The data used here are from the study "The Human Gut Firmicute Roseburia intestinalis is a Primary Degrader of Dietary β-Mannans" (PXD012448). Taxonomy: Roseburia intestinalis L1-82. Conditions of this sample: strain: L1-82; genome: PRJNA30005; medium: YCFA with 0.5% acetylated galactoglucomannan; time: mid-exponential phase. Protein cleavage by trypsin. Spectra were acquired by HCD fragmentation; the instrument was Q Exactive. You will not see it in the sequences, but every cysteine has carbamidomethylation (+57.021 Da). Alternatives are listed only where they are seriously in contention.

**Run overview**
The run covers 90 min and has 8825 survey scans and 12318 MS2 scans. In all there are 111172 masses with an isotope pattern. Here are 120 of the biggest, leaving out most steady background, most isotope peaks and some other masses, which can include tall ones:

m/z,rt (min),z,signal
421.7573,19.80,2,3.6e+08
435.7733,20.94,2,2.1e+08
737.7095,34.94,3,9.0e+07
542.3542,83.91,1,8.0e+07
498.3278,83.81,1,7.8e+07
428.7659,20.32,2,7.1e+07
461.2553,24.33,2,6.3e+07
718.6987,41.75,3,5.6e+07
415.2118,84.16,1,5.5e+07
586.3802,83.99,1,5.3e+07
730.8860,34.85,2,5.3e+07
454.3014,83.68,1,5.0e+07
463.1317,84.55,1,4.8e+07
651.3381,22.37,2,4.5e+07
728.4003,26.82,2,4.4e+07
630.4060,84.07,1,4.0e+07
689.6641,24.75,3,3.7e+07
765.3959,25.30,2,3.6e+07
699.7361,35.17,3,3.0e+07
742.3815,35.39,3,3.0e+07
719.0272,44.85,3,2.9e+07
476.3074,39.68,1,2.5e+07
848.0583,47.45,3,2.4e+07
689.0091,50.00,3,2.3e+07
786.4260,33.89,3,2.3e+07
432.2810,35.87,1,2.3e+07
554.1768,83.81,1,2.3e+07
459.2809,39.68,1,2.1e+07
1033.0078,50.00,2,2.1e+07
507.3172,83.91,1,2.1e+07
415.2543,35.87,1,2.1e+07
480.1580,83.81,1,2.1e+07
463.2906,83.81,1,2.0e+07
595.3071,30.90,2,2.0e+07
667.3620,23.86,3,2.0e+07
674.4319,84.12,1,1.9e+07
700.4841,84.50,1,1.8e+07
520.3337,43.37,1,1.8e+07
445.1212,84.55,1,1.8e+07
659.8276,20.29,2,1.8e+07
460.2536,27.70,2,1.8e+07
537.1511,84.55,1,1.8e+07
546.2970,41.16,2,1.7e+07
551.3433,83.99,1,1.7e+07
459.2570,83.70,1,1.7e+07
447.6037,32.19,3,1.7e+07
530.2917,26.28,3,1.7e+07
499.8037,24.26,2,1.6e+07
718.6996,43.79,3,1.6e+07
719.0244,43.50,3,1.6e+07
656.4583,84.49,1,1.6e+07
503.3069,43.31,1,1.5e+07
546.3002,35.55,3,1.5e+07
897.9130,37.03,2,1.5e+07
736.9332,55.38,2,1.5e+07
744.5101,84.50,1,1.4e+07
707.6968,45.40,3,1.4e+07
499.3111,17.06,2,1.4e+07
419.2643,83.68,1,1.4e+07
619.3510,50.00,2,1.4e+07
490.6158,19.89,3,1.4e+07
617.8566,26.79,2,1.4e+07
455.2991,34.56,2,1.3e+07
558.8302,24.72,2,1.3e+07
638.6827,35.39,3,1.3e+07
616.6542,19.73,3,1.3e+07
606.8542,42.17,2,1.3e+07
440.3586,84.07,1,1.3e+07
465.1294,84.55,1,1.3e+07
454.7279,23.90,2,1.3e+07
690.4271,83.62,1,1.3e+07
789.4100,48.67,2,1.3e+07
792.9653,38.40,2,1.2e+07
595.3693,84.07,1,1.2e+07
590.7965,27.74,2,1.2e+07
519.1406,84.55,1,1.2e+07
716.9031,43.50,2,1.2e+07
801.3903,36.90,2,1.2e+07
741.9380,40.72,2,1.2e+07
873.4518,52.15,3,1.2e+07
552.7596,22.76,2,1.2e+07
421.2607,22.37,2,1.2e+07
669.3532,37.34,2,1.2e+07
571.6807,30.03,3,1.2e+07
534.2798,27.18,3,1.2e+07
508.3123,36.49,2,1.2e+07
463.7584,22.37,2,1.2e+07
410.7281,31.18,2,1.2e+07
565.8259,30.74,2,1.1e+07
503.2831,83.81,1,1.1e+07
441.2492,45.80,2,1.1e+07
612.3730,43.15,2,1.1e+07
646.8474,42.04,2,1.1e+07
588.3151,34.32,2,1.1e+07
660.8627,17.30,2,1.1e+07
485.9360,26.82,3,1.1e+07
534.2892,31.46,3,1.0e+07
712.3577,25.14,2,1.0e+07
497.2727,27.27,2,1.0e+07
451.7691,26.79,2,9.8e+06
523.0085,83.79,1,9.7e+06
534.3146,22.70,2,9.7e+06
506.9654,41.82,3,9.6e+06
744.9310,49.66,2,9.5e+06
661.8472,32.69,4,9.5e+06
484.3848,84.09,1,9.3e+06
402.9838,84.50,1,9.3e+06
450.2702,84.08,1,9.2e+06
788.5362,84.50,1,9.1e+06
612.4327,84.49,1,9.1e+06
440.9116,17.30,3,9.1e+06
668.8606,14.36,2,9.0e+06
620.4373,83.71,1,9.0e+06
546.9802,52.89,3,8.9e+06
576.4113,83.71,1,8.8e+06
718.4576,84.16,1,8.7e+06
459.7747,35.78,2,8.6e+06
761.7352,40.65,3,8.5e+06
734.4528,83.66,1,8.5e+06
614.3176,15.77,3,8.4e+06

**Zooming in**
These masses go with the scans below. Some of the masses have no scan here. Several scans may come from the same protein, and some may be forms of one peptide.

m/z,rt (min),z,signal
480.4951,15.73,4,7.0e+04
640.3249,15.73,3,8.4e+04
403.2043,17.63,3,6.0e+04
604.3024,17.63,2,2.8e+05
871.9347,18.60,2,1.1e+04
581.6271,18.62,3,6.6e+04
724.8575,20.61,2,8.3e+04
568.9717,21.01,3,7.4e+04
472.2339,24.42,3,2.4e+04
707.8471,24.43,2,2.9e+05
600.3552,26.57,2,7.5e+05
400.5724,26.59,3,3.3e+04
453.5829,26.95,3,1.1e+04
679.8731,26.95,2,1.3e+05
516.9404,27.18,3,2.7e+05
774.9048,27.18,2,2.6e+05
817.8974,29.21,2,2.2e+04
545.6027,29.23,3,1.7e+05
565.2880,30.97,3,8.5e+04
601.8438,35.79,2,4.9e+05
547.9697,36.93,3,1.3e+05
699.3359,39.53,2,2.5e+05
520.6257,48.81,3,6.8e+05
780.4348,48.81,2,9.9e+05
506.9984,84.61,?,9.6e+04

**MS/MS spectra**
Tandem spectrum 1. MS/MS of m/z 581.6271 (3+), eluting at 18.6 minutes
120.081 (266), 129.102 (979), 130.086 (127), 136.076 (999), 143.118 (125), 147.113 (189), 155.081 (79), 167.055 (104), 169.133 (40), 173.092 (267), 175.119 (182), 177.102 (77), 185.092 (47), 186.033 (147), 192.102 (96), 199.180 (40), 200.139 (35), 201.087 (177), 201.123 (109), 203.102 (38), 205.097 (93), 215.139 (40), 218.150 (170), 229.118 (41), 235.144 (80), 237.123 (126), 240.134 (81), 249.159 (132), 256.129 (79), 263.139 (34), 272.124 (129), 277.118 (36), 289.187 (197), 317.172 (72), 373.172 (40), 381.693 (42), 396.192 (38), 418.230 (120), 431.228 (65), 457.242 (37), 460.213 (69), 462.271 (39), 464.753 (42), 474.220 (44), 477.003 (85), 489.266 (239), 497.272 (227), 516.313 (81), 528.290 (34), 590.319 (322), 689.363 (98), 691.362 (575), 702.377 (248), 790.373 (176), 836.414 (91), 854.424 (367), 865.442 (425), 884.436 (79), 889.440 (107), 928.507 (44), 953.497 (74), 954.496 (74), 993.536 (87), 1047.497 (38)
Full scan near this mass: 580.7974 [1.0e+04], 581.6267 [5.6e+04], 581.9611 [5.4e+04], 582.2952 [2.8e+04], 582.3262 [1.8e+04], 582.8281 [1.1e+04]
Rank 1: AEKQGFEVYTTAEAAK
P(correct): 0.99
Other possibilities: -
Fragment ions:
ion	m/z
imm(F)	120.081
y(1)-H2O	129.102
y(1)-NH3	130.086
imm(Y)	136.076
y(1)	147.113
a(2)	173.092
int GF-CO	177.102
int TT-H2O	185.092
y(2)-H2O	200.139
b(2)	201.087
y(2)-NH3	201.123
int TT	203.102
int GF	205.097
y(2)	218.150
int EV	229.118
int VY-CO	235.144
int VY	263.139
int AEA	272.124
int FE	277.118
y(3)	289.187
int TAEA	373.172
y(4)	418.230
b(4)	457.242
y(5)	489.266
y(6)	590.319
y(7)	691.362
b(7)	790.373
y(15)++	836.414
y(8)	854.424
b(8)	889.440
y(9)	953.497
y(9) isotope	954.496

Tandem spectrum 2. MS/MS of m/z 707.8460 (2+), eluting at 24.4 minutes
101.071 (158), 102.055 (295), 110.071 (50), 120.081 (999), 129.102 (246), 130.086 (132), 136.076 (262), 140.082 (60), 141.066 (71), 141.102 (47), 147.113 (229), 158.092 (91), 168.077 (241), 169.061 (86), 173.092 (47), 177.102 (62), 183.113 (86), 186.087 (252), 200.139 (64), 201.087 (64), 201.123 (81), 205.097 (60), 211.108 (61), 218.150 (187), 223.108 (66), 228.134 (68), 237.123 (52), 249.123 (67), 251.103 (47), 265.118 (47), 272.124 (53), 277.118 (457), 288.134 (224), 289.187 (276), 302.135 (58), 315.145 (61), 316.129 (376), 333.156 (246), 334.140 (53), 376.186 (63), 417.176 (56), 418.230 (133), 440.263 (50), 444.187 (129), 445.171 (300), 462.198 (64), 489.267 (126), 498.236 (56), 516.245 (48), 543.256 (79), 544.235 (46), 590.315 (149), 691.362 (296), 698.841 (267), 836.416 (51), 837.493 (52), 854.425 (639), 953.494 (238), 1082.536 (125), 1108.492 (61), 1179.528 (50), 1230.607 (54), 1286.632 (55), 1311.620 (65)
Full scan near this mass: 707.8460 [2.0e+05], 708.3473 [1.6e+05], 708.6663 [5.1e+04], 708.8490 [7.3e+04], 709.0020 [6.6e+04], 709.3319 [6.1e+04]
Against scan 1, this peptide measures about 328.18 Da lighter. Shared peaks include that scan's y(2), y(3), y(4), y(5), y(6), y(7), y(8) and y(9). Moved by the same mass: that scan's b(7) to 462.198 (b(4) here).
Rank 1: QGFEVYTTAEAAK
P(correct): 0.99
Other possibilities: -
Fragment ions:
ion	m/z
a(1)	101.071
imm(E)	102.055
imm(F)	120.081
y(1)-H2O	129.102
y(1)-NH3	130.086
imm(Y)	136.076
y(1)	147.113
a(2)	158.092
b(2)-H2O	168.077
b(2)-NH3	169.061
int TA	173.092
int GF-CO	177.102
b(2)	186.087
y(2)-H2O	200.139
int AE	201.087
y(2)-NH3	201.123
int GF	205.097
y(2)	218.150
int YT-CO	237.123
int FE-CO	249.123
int YT	265.118
int AEA	272.124
int FE	277.118
y(3)	289.187
int TAE	302.135
b(3)-H2O	315.145
b(3)-NH3	316.129
b(3)	333.156
int GFE	334.140
int FEV	376.186
y(4)	418.230
b(4)-H2O	444.187
b(4)-NH3	445.171
b(4)	462.198
y(5)	489.267
b(5)-H2O	543.256
b(5)-NH3	544.235
y(6)	590.315
y(7)	691.362
precursor-H2O++	698.841
y(8)-H2O	836.416
y(8)	854.425
y(9)	953.494
y(10)	1082.536
b(10)-H2O	1108.492
b(11)-H2O	1179.528
y(12)	1286.632

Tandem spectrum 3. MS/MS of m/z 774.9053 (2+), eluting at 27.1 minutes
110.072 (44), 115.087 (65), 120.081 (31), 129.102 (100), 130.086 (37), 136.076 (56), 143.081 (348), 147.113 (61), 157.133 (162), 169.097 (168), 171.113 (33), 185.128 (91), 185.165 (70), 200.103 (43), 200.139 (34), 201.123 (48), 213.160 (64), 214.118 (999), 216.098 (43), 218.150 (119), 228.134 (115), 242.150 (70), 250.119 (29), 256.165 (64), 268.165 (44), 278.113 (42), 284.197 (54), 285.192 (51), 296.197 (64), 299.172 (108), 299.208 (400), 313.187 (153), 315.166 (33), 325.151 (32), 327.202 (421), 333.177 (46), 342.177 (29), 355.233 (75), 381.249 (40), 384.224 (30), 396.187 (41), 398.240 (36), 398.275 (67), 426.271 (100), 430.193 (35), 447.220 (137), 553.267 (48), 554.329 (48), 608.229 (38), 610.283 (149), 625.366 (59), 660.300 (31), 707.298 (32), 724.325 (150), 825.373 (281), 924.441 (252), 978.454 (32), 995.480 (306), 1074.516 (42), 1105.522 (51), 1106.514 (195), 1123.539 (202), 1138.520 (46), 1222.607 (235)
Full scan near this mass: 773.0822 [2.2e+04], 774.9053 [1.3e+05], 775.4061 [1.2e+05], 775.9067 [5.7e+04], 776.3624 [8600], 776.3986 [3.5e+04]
Rank 1: AAAIVQAVTNYNDAK
P(correct): 0.99
Other possibilities: -
Fragment ions:
ion	m/z
a(2)	115.087
y(1)-H2O	129.102
y(1)-NH3	130.086
imm(Y)	136.076
b(2)	143.081
y(1)	147.113
int AI-CO	157.133
int AV	171.113
int AI	185.128
int IV-CO	185.165
int QA	200.103
y(2)-H2O	200.139
y(2)-NH3	201.123
int IV	213.160
b(3)	214.118
int TN	216.098
y(2)	218.150
int VQ	228.134
int NY-CO	250.119
int AAI	256.165
int NY	278.113
int AIV	284.197
int VQA	299.172
a(4)	299.208
y(3)-H2O	315.166
b(4)	327.202
y(3)	333.177
int AAIV	355.233
int VQAV	398.240
a(5)	398.275
b(5)	426.271
y(4)-NH3	430.193
y(4)	447.220
y(10)-H2O++	553.267
b(6)	554.329
y(5)	610.283
b(7)	625.366
y(6)-NH3	707.298
y(6)	724.325
y(7)	825.373
y(8)	924.441
y(9)-NH3	978.454
y(9)	995.480
y(10)-H2O	1105.522
y(10)-NH3	1106.514
y(10)	1123.539
y(11)	1222.607

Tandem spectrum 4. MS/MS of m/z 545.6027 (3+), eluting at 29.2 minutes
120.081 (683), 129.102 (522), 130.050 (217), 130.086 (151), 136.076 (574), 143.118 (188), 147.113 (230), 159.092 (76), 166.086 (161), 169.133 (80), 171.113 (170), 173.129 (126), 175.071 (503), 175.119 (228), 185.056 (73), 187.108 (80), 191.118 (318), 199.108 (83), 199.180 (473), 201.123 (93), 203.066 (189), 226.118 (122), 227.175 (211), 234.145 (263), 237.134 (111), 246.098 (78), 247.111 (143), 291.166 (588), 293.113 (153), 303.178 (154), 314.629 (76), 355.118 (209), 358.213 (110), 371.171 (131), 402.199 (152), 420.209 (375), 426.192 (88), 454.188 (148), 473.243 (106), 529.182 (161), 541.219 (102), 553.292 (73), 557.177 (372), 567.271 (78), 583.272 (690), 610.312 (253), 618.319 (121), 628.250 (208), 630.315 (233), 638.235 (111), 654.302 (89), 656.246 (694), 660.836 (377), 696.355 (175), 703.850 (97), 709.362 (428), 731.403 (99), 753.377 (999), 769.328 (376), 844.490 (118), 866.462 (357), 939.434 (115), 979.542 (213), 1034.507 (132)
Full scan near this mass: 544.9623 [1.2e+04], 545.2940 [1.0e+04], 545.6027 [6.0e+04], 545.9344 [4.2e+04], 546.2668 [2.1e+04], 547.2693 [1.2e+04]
Rank 1: DSGCHVIIGLYEGSK
P(correct): 0.99
Other possibilities: -
Fragment ions:
ion	m/z
y(1)-H2O	129.102
y(1)-NH3	130.086
imm(Y)	136.076
int IG-CO	143.118
y(1)	147.113
int IG	171.113
a(2)	175.071
b(2)-H2O	185.056
int II-CO	199.180
b(2)	203.066
int II	227.175
y(2)	234.145
int HV	237.134
y(3)	291.166
int YE	293.113
int GCH	355.118
y(4)-H2O	402.199
y(4)	420.209
int GCHV	454.188
a(5)	529.182
b(5)	557.177
y(5)	583.272
a(6)	628.250
b(6)-H2O	638.235
b(6)	656.246
y(6)	696.355
y(7)	753.377
b(7)	769.328
y(8)	866.462
b(9)	939.434
y(9)	979.542
b(10)-H2O	1034.507

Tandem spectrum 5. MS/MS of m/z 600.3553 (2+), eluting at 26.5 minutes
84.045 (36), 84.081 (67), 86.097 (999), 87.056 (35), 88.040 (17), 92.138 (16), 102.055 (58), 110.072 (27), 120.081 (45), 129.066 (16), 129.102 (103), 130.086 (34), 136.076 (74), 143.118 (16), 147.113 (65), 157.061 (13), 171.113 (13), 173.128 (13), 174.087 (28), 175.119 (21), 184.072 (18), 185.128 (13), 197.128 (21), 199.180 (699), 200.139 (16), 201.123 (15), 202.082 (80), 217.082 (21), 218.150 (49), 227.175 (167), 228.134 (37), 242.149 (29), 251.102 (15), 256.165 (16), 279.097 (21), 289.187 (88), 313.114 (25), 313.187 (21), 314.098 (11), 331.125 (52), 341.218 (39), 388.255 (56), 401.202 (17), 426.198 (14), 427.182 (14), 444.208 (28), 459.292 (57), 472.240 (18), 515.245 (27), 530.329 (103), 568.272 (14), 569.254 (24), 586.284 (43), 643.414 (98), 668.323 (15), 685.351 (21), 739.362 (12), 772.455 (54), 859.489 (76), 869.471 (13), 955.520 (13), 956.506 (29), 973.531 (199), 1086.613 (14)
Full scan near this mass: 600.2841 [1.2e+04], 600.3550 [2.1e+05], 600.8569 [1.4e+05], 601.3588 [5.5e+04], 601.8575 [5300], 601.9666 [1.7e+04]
Rank 1: LINSEIAAVAAK
P(correct): 0.99
Other possibilities: -
Fragment ions:
ion	m/z
imm(E-H2O)	84.045
imm(K-NH3)	84.081
imm(L/I)	86.097
imm(N)	87.056
imm(E)	102.055
y(1)-H2O	129.102
y(1)-NH3	130.086
int AV-CO	143.118
y(1)	147.113
int AV	171.113
int NS-CO	174.087
int NS-H2O	184.072
int IA	185.128
a(2)	199.180
y(2)-H2O	200.139
y(2)-NH3	201.123
int NS	202.082
int SE	217.082
y(2)	218.150
b(2)	227.175
int IN	228.134
int AAV	242.149
int IAA	256.165
y(3)	289.187
int NSE-H2O	313.114
int AAVA	313.187
int NSE	331.125
b(3)	341.218
y(4)	388.255
int SEIA	401.202
int INSE	444.208
y(5)	459.292
y(6)	530.329
y(7)	643.414
y(8)	772.455
y(9)	859.489
y(10)-H2O	955.520
y(10)-NH3	956.506
y(10)	973.531
y(11)	1086.613

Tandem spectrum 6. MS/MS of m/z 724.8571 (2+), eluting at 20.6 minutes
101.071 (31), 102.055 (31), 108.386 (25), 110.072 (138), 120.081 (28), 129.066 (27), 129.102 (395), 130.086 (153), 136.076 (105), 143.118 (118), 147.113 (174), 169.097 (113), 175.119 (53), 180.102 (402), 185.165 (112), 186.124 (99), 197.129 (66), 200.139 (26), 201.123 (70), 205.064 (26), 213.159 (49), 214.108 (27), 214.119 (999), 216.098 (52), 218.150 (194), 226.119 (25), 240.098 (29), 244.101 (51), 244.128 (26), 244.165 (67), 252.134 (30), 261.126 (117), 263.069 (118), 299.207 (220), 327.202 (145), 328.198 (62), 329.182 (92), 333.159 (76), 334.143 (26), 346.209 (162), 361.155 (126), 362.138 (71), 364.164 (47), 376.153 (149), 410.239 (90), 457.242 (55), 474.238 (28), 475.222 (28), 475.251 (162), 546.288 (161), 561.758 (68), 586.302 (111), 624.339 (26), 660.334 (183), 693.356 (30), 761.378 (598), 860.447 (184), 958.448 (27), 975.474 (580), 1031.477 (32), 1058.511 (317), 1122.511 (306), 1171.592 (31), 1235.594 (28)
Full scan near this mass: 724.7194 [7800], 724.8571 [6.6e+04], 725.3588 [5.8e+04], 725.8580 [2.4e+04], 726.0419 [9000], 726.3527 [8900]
Rank 1: GGVIM[Oxidation]DVTNAEQAK
P(correct): 0.99
Other possibilities: -
Fragment ions:
ion	m/z
imm(Q)	101.071
imm(E)	102.055
y(1)-H2O	129.102
y(1)-NH3	130.086
y(1)	147.113
int VI-CO	185.165
a(3)	186.124
y(2)-H2O	200.139
y(2)-NH3	201.123
int VI	213.159
b(3)	214.119
int TN	216.098
y(2)	218.150
int IM[Oxidation]	261.126
int M[Oxidation]D	263.069
a(4)	299.207
b(4)	327.202
y(3)-H2O	328.198
y(3)-NH3	329.182
y(3)	346.209
int M[Oxidation]DV	362.138
int IM[Oxidation]D	376.153
b(5)-CH4SO	410.239
y(4)-H2O	457.242
b(5)	474.238
int VIM[Oxidation]D	475.222
y(4)	475.251
y(5)	546.288
y(10)++	561.758
b(7)-CH4SO	624.339
y(6)	660.334
y(7)	761.378
y(8)	860.447
y(9)-NH3	958.448
y(9)	975.474
y(10)-CH4SO	1058.511
y(10)	1122.511
y(11)-CH4SO	1171.592
y(11)	1235.594

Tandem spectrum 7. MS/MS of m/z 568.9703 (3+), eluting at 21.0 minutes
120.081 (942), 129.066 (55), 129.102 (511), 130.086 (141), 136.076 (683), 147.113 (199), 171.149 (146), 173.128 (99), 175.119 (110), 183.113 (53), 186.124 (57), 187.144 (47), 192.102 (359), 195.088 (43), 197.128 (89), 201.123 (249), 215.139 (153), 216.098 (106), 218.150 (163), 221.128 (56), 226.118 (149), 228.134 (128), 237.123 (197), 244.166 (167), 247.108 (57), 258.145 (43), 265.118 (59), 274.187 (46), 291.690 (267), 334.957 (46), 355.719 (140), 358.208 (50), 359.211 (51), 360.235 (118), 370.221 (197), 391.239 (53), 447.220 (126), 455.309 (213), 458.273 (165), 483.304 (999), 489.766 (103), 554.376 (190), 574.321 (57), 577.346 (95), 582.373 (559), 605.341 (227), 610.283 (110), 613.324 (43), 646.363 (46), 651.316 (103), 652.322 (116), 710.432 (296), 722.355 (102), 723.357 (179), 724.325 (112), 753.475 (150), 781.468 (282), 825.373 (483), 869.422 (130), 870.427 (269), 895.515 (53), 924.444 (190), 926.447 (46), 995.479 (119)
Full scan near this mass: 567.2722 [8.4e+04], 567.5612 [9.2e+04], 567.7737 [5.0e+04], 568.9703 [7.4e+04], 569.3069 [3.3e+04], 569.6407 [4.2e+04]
Relative to scan 3, this peptide measures about 156.09 Da heavier. Shared peaks include that scan's y(1), y(2), y(4), y(5), y(6), y(7), y(8) and y(9). Moved by the same mass: scan 3's b(3) to 370.221 (b(4) here), b(4) to 483.304 (b(5) here), b(5) to 582.373 (b(6) here), b(6) to 710.432 (b(7) here), b(7) to 781.468 (b(8) here).
Rank 1: RAAAIVQAVTNYNDAK
P(correct): 0.90
Other possibilities: -
Fragment ions:
ion	m/z
y(1)-H2O	129.102
y(1)-NH3	130.086
imm(Y)	136.076
y(1)	147.113
y(2)-NH3	201.123
int TN	216.098
y(2)	218.150
int VQ	228.134
b(6)++	291.690
b(7)++	355.719
b(4)	370.221
b(8)++	391.239
y(4)	447.220
a(5)	455.309
b(5)	483.304
a(6)	554.376
b(6)	582.373
y(5)	610.283
b(7)	710.432
y(6)	724.325
a(8)	753.475
b(8)	781.468
y(7)	825.373
y(8)	924.444
y(9)	995.479

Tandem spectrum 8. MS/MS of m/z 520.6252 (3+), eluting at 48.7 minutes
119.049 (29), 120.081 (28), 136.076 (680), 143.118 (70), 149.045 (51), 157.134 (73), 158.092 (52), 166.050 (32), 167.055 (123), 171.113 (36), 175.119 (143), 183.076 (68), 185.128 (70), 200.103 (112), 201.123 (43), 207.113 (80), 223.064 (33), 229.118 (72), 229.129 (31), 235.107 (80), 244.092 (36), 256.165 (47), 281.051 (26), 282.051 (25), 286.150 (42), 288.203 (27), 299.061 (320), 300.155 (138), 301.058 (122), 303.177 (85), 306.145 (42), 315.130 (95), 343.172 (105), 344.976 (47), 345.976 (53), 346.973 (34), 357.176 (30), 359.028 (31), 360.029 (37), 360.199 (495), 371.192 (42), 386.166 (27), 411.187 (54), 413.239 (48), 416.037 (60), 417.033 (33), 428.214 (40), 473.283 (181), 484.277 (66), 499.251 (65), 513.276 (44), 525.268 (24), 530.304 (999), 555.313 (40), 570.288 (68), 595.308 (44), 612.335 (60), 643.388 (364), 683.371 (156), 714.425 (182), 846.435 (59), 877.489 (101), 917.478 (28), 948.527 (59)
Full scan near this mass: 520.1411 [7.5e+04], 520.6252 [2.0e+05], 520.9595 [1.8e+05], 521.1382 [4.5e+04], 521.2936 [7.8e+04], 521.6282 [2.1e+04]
Rank 1: AQDLALAYALGIGGAR
P(correct): 0.99
Other possibilities: -
Fragment ions:
ion	m/z
imm(Y)	136.076
int LG-CO	143.118
int LA-CO	157.134
y(1)-NH3	158.092
int LG	171.113
y(1)	175.119
b(2)-NH3	183.076
int LA	185.128
b(2)	200.103
int DL-CO	201.123
int AY-CO	207.113
int DL	229.118
y(2)-NH3	229.129
int AY	235.107
int QD	244.092
int ALA	256.165
y(3)-NH3	286.150
int DLA	300.155
y(3)	303.177
int AYA	306.145
b(3)	315.130
y(4)-NH3	343.172
int QDL	357.176
y(4)	360.199
b(4)-NH3	411.187
int DLAL	413.239
b(4)	428.214
y(5)	473.283
b(5)	499.251
y(6)-NH3	513.276
y(6)	530.304
b(6)-NH3	595.308
b(6)	612.335
y(7)	643.388
b(7)	683.371
y(8)	714.425
b(8)	846.435
y(9)	877.489
b(9)	917.478
y(10)	948.527

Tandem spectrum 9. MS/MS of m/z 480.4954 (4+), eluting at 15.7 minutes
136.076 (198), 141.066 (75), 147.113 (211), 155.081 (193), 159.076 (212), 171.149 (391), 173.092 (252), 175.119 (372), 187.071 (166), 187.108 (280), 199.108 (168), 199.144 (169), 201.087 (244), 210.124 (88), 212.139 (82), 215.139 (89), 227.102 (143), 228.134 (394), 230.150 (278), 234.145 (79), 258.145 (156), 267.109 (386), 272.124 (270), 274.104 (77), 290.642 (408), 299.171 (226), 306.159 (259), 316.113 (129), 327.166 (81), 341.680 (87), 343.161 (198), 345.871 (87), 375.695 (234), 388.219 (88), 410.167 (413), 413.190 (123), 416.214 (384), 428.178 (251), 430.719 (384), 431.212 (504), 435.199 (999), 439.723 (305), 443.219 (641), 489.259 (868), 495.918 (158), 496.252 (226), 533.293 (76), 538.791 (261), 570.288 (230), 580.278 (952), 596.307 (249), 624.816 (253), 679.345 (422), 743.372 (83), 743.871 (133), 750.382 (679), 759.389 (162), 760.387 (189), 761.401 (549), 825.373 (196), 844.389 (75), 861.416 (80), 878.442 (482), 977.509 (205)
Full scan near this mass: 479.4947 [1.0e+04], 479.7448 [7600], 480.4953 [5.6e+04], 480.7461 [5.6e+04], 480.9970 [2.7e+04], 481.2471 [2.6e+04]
Rank 1: TKGEPGTGDVVQAVHHMR
P(correct): 0.99
Other possibilities: -
Fragment ions:
ion	m/z
int GT-H2O	141.066
int PG	155.081
int GT	159.076
int VV-CO	171.149
y(1)	175.119
int GE	187.071
int EP-CO	199.108
int VV	199.144
b(2)-H2O	212.139
int EP	227.102
int VQ	228.134
b(2)	230.150
int GDV	272.124
int TGD	274.104
y(4)++	290.642
int VQA	299.171
y(2)	306.159
b(7)-H2O++	327.166
y(6)++	375.695
a(4)	388.219
b(9)-H2O++	413.190
b(4)	416.214
int PGTGD	428.178
y(7)-NH3++	431.212
y(7)++	439.723
y(3)	443.219
y(8)++	489.259
y(9)++	538.791
b(6)	570.288
y(4)	580.278
y(10)++	596.307
y(11)++	624.816
y(5)	679.345
y(14)-H2O++	743.372
y(14)-NH3++	743.871
y(6)	750.382
b(9)-H2O	825.373
y(7)-NH3	861.416
y(7)	878.442
y(8)	977.509

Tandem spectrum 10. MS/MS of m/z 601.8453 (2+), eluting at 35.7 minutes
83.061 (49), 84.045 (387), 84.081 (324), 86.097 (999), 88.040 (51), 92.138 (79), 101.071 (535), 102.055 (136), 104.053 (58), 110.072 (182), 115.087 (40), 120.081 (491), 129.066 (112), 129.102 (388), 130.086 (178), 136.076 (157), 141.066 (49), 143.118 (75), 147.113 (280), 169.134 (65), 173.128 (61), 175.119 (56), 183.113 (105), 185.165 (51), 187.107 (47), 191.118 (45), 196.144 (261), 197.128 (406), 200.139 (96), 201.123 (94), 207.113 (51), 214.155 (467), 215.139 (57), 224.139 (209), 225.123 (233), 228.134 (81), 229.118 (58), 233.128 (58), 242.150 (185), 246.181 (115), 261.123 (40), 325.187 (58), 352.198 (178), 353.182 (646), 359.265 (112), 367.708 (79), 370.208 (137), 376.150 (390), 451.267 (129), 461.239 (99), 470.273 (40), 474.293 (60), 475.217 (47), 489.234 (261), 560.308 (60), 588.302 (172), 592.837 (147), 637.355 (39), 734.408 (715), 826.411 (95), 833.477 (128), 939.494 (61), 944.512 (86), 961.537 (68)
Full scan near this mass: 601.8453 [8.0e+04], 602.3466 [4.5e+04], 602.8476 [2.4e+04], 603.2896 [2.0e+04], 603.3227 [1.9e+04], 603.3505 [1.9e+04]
Rank 1: QLQVPYDLVK
P(correct): 0.99
Other possibilities: -
Fragment ions:
ion	m/z
imm(Q-NH3)	84.045
imm(K-NH3)	84.081
imm(L/I)	86.097
imm(D)	88.040
a(1)	101.071
y(1)-H2O	129.102
y(1)-NH3	130.086
imm(Y)	136.076
y(1)	147.113
int VP-CO	169.134
int VP	197.128
int QV-CO	200.139
int DL-CO	201.123
a(2)	214.155
b(2)-H2O	224.139
b(2)-NH3	225.123
int QV	228.134
int DL	229.118
int PY-CO	233.128
b(2)	242.150
y(2)	246.181
int PY	261.123
int QVP	325.187
b(3)-H2O	352.198
b(3)-NH3	353.182
y(3)	359.265
y(6)++	367.708
b(3)	370.208
int PYD	376.150
b(4)-H2O	451.267
y(4)	474.293
int VPYD	475.217
int PYDL	489.234
int PYDLV	588.302
precursor-H2O++	592.837
y(5)	637.355
y(6)	734.408
b(7)-H2O	826.411
y(7)	833.477
b(8)-H2O	939.494
y(8)-NH3	944.512
y(8)	961.537

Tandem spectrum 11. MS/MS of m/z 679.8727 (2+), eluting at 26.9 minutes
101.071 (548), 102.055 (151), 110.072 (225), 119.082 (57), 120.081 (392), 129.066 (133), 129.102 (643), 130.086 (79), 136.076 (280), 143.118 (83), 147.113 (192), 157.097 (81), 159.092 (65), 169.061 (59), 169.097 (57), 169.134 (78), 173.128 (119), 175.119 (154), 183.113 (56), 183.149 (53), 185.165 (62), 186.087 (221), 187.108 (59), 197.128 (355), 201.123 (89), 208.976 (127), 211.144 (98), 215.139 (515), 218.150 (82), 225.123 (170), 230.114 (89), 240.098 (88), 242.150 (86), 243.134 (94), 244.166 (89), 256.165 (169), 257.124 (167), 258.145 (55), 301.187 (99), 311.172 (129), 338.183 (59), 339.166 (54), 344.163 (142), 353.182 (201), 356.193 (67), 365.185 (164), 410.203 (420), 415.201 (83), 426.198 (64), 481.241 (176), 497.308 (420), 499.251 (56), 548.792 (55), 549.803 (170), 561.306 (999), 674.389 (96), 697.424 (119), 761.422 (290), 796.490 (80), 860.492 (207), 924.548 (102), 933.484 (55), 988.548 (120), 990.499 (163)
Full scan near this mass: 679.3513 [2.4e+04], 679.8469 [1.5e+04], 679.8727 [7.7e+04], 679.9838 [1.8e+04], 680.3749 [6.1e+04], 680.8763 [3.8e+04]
Rank 1: EIQGAVSIPVM[Oxidation]AK
P(correct): 0.99
Other possibilities: -
Fragment ions:
ion	m/z
imm(Q)	101.071
a(1)	102.055
y(1)-H2O	129.102
y(1)-NH3	130.086
y(1)	147.113
y(2)-NH3	201.123
a(2)	215.139
y(2)	218.150
b(2)-H2O	225.123
b(2)	243.134
int QGA	257.124
int AVS	258.145
y(3)-CH4SO	301.187
int PVM[Oxidation]	344.163
b(3)-H2O	353.182
int QGAV	356.193
y(3)	365.185
b(4)-H2O	410.203
int PVM[Oxidation]A	415.201
b(5)-H2O	481.241
b(5)	499.251
y(11)-H2O++	549.803
y(5)	561.306
y(6)	674.389
y(7)-CH4SO	697.424
y(7)	761.422
y(8)-CH4SO	796.490
y(8)	860.492
y(10)-CH4SO	924.548
y(10)	988.548
Looks chimeric with: VGVIGAGTMGQGIAK, 2+, precursor 679.88. Ions: b(2) 157.097, b(3) 256.165, b(6) 497.308, y(10) 933.484, y(11) 990.499

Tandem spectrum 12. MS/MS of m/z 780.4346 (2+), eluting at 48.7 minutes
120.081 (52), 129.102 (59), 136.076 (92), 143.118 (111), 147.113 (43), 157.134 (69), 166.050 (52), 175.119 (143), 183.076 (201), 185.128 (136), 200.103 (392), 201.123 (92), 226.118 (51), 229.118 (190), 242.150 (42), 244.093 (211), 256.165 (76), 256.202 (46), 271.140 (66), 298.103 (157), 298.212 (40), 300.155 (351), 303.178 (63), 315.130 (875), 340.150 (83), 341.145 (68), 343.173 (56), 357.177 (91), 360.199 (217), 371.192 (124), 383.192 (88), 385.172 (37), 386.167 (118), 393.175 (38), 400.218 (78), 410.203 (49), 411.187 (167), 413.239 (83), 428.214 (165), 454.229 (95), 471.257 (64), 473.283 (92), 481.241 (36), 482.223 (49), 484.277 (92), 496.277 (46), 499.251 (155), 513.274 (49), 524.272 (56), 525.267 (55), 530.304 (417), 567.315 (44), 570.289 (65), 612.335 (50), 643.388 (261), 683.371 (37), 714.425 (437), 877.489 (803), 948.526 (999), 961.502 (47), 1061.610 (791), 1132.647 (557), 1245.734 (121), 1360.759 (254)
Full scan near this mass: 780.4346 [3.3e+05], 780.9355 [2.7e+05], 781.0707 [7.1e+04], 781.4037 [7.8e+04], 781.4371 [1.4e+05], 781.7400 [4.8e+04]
Same neutral mass as scan 8, in a different charge state and at about the same time. Shared peaks include scan 8's y(3), y(4), y(5), y(6), y(7), y(8), y(9) and y(10).
Rank 1: AQDLALAYALGIGGAR
P(correct): 0.99
Other possibilities: -
Fragment ions:
ion	m/z
imm(Y)	136.076
int LA-CO	157.134
y(1)	175.119
b(2)-NH3	183.076
int LA	185.128
b(2)	200.103
int DL-CO	201.123
int DL	229.118
int ALG	242.150
int QD	244.093
int ALA	256.165
b(3)-NH3	298.103
int LAL	298.212
int DLA	300.155
y(3)	303.178
b(3)	315.130
y(4)-NH3	343.173
int QDL	357.177
y(4)	360.199
a(4)	400.218
b(4)-H2O	410.203
b(4)-NH3	411.187
int DLAL	413.239
b(4)	428.214
a(5)	471.257
y(5)	473.283
b(5)-H2O	481.241
b(5)-NH3	482.223
b(5)	499.251
y(6)-NH3	513.274
y(6)	530.304
b(6)	612.335
y(7)	643.388
b(7)	683.371
y(8)	714.425
y(9)	877.489
y(10)	948.526
y(11)	1061.610
y(12)	1132.647
y(13)	1245.734
y(14)	1360.759

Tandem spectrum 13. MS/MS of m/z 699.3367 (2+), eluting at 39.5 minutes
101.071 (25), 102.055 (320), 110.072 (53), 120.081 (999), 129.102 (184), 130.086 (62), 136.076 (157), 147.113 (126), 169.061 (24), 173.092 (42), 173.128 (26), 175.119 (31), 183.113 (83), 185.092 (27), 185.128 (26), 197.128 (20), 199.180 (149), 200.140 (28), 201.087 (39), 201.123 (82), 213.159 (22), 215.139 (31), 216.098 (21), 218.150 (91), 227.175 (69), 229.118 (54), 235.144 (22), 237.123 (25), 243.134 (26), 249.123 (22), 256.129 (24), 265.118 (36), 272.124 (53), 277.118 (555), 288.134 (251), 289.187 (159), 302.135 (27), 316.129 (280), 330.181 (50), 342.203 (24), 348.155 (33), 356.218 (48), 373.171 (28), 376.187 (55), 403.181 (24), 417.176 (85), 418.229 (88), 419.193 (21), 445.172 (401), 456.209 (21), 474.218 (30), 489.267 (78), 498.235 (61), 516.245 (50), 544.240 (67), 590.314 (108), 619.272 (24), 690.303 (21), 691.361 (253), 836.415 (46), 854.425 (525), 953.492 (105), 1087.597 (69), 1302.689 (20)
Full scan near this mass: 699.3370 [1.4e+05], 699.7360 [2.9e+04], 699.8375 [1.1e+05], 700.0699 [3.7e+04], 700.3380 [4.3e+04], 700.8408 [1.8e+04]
Against scan 2, this peptide measures about 17.02 Da lighter. Shared peaks include scan 2's y(2), y(3), y(4), y(5), y(6), y(7), y(8) and y(9). Shifted by that mass: scan 2's b(3) to 316.129, b(4) to 445.172.
Rank 1: [Gln->pyro-Glu]-QGFEVYTTAEAAK
P(correct): 0.99
Other possibilities: -
Fragment ions:
ion	m/z
imm(Q)	101.071
imm(E)	102.055
imm(F)	120.081
y(1)-H2O	129.102
y(1)-NH3	130.086
imm(Y)	136.076
y(1)	147.113
b(2)	169.061
int TA	173.092
y(2)-H2O	200.140
int AE	201.087
y(2)-NH3	201.123
y(2)	218.150
int EV	229.118
int YT-CO	237.123
int FE-CO	249.123
int YT	265.118
int AEA	272.124
int FE	277.118
a(3)	288.134
y(3)	289.187
int TAE	302.135
b(3)	316.129
int TAEA	373.171
int FEV	376.187
int TTAE	403.181
a(4)	417.176
y(4)	418.229
b(4)	445.172
y(5)	489.267
a(5)	516.245
b(5)	544.240
y(6)	590.314
y(7)	691.361
y(8)-H2O	836.415
y(8)	854.425
y(9)	953.492

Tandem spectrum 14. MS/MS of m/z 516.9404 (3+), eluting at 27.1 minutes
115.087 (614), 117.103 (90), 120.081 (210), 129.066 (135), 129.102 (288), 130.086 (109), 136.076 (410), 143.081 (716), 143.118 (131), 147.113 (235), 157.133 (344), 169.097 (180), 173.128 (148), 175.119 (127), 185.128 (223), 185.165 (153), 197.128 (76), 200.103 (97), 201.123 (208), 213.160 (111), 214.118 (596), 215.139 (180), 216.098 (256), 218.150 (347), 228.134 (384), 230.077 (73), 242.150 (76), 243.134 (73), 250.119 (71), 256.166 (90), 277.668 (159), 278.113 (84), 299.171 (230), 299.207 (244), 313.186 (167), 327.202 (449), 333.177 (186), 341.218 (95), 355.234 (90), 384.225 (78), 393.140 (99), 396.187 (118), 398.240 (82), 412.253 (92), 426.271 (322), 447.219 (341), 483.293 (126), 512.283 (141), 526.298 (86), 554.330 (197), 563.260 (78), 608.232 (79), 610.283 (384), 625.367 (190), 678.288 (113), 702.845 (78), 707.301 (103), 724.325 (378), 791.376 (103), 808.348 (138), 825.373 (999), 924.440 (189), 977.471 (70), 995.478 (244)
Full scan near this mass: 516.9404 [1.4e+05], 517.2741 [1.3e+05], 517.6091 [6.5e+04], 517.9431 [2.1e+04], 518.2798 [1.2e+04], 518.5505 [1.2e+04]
Same neutral mass as scan 3, in a different charge state and at about the same time. The peaks in common include that scan's y(2), y(3), y(4), y(5), y(6), y(7), y(8) and y(9).
Rank 1: AAAIVQAVTNYNDAK
P(correct): 0.99
Other possibilities: -
Fragment ions:
ion	m/z
a(2)	115.087
y(1)-H2O	129.102
y(1)-NH3	130.086
imm(Y)	136.076
b(2)	143.081
y(1)	147.113
int AI-CO	157.133
int AI	185.128
int IV-CO	185.165
int QA	200.103
y(2)-NH3	201.123
int IV	213.160
b(3)	214.118
int TN	216.098
y(2)	218.150
int VQ	228.134
int ND	230.077
int NY-CO	250.119
int AAI	256.166
int NY	278.113
int VQA	299.171
a(4)	299.207
b(4)	327.202
y(3)	333.177
int IVQ	341.218
int AAIV	355.234
int YND	393.140
int VQAV	398.240
int AIVQ	412.253
b(5)	426.271
y(4)	447.219
b(6)	554.330
y(5)	610.283
b(7)	625.367
y(6)-NH3	707.301
y(6)	724.325
y(7)-NH3	808.348
y(7)	825.373
y(8)	924.440
y(9)-H2O	977.471
y(9)	995.478

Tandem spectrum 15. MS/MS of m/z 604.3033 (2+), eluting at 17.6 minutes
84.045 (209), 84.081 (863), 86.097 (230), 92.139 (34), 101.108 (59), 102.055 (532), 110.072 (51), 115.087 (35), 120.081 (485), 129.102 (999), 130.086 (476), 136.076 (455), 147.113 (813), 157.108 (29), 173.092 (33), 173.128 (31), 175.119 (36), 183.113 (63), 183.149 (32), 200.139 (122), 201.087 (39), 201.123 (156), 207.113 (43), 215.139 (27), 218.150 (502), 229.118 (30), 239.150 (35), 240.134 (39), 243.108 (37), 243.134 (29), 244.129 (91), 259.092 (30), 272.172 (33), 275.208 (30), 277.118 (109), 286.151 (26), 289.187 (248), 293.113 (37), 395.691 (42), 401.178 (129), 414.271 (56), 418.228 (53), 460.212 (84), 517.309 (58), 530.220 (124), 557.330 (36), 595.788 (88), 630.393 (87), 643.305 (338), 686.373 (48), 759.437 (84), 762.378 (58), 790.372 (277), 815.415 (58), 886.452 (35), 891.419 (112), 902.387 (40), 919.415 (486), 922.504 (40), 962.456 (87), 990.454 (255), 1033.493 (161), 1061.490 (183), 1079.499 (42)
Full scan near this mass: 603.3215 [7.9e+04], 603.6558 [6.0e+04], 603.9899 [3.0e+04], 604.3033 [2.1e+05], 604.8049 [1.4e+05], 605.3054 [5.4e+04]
Rank 1: REDELFEAAK
P(correct): 0.99
Other possibilities: -
Fragment ions:
ion	m/z
imm(E-H2O)	84.045
imm(K-NH3)	84.081
imm(L/I)	86.097
imm(K)	101.108
imm(E)	102.055
imm(F)	120.081
y(1)-H2O	129.102
y(1)-NH3	130.086
y(1)	147.113
int EA-CO	173.092
y(2)-H2O	200.139
int EA	201.087
y(2)-NH3	201.123
int EL-CO	215.139
y(2)	218.150
int EL	243.134
int FE	277.118
b(2)	286.151
y(3)	289.187
b(6)++	395.691
b(3)	401.178
y(4)	418.228
b(7)++	460.212
b(4)	530.220
precursor-NH3++	595.788
b(5)	643.305
a(6)	762.378
b(6)	790.372
a(7)	891.419
b(7)-NH3	902.387
b(7)	919.415
a(8)	962.456
b(8)	990.454
a(9)	1033.493
b(9)	1061.490

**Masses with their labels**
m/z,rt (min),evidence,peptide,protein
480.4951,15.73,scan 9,TKGEPGTGDVVQAVHHMR,pdxS
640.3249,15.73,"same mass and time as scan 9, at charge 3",TKGEPGTGDVVQAVHHMR,pdxS
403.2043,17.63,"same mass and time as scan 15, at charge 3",REDELFEAAK,pdxS
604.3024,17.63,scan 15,REDELFEAAK,pdxS
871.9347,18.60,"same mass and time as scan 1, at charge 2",AEKQGFEVYTTAEAAK,ilvC
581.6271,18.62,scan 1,AEKQGFEVYTTAEAAK,ilvC
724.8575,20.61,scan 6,GGVIM[Oxidation]DVTNAEQAK,pdxS
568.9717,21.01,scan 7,RAAAIVQAVTNYNDAK,pdxS
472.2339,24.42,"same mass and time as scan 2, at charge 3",QGFEVYTTAEAAK,ilvC
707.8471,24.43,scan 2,QGFEVYTTAEAAK,ilvC
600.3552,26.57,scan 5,LINSEIAAVAAK,pdxS
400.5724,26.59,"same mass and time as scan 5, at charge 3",LINSEIAAVAAK,pdxS
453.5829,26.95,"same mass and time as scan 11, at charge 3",EIQGAVSIPVM[Oxidation]AK,pdxS
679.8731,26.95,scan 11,EIQGAVSIPVM[Oxidation]AK,pdxS
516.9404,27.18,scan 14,AAAIVQAVTNYNDAK,pdxS
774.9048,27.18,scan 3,AAAIVQAVTNYNDAK,pdxS
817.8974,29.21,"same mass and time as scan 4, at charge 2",DSGCHVIIGLYEGSK,ilvC
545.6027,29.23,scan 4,DSGCHVIIGLYEGSK,ilvC
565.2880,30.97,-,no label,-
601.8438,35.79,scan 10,QLQVPYDLVK,pdxS
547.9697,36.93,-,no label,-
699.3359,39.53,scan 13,[Gln->pyro-Glu]-QGFEVYTTAEAAK,ilvC
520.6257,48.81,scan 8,AQDLALAYALGIGGAR,ilvC
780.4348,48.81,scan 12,AQDLALAYALGIGGAR,ilvC
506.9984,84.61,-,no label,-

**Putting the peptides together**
- Scans 1, 2, 4, 8, 12 and 13: 4 peptides of Ketol-acid reductoisomerase (NADP(+)) (ilvC, C7GFH3). These scans cover residues 39-53, 58-73 and 162-177 of its 340 residues.
- Scans 3, 5, 6, 7, 9, 10, 11, 14 and 15: 8 peptides of Pyridoxal 5'-phosphate synthase subunit PdxS (pdxS, C7GBJ9). These scans cover residues 23-36, 73-85, 152-201 and 251-266 of its 296 residues.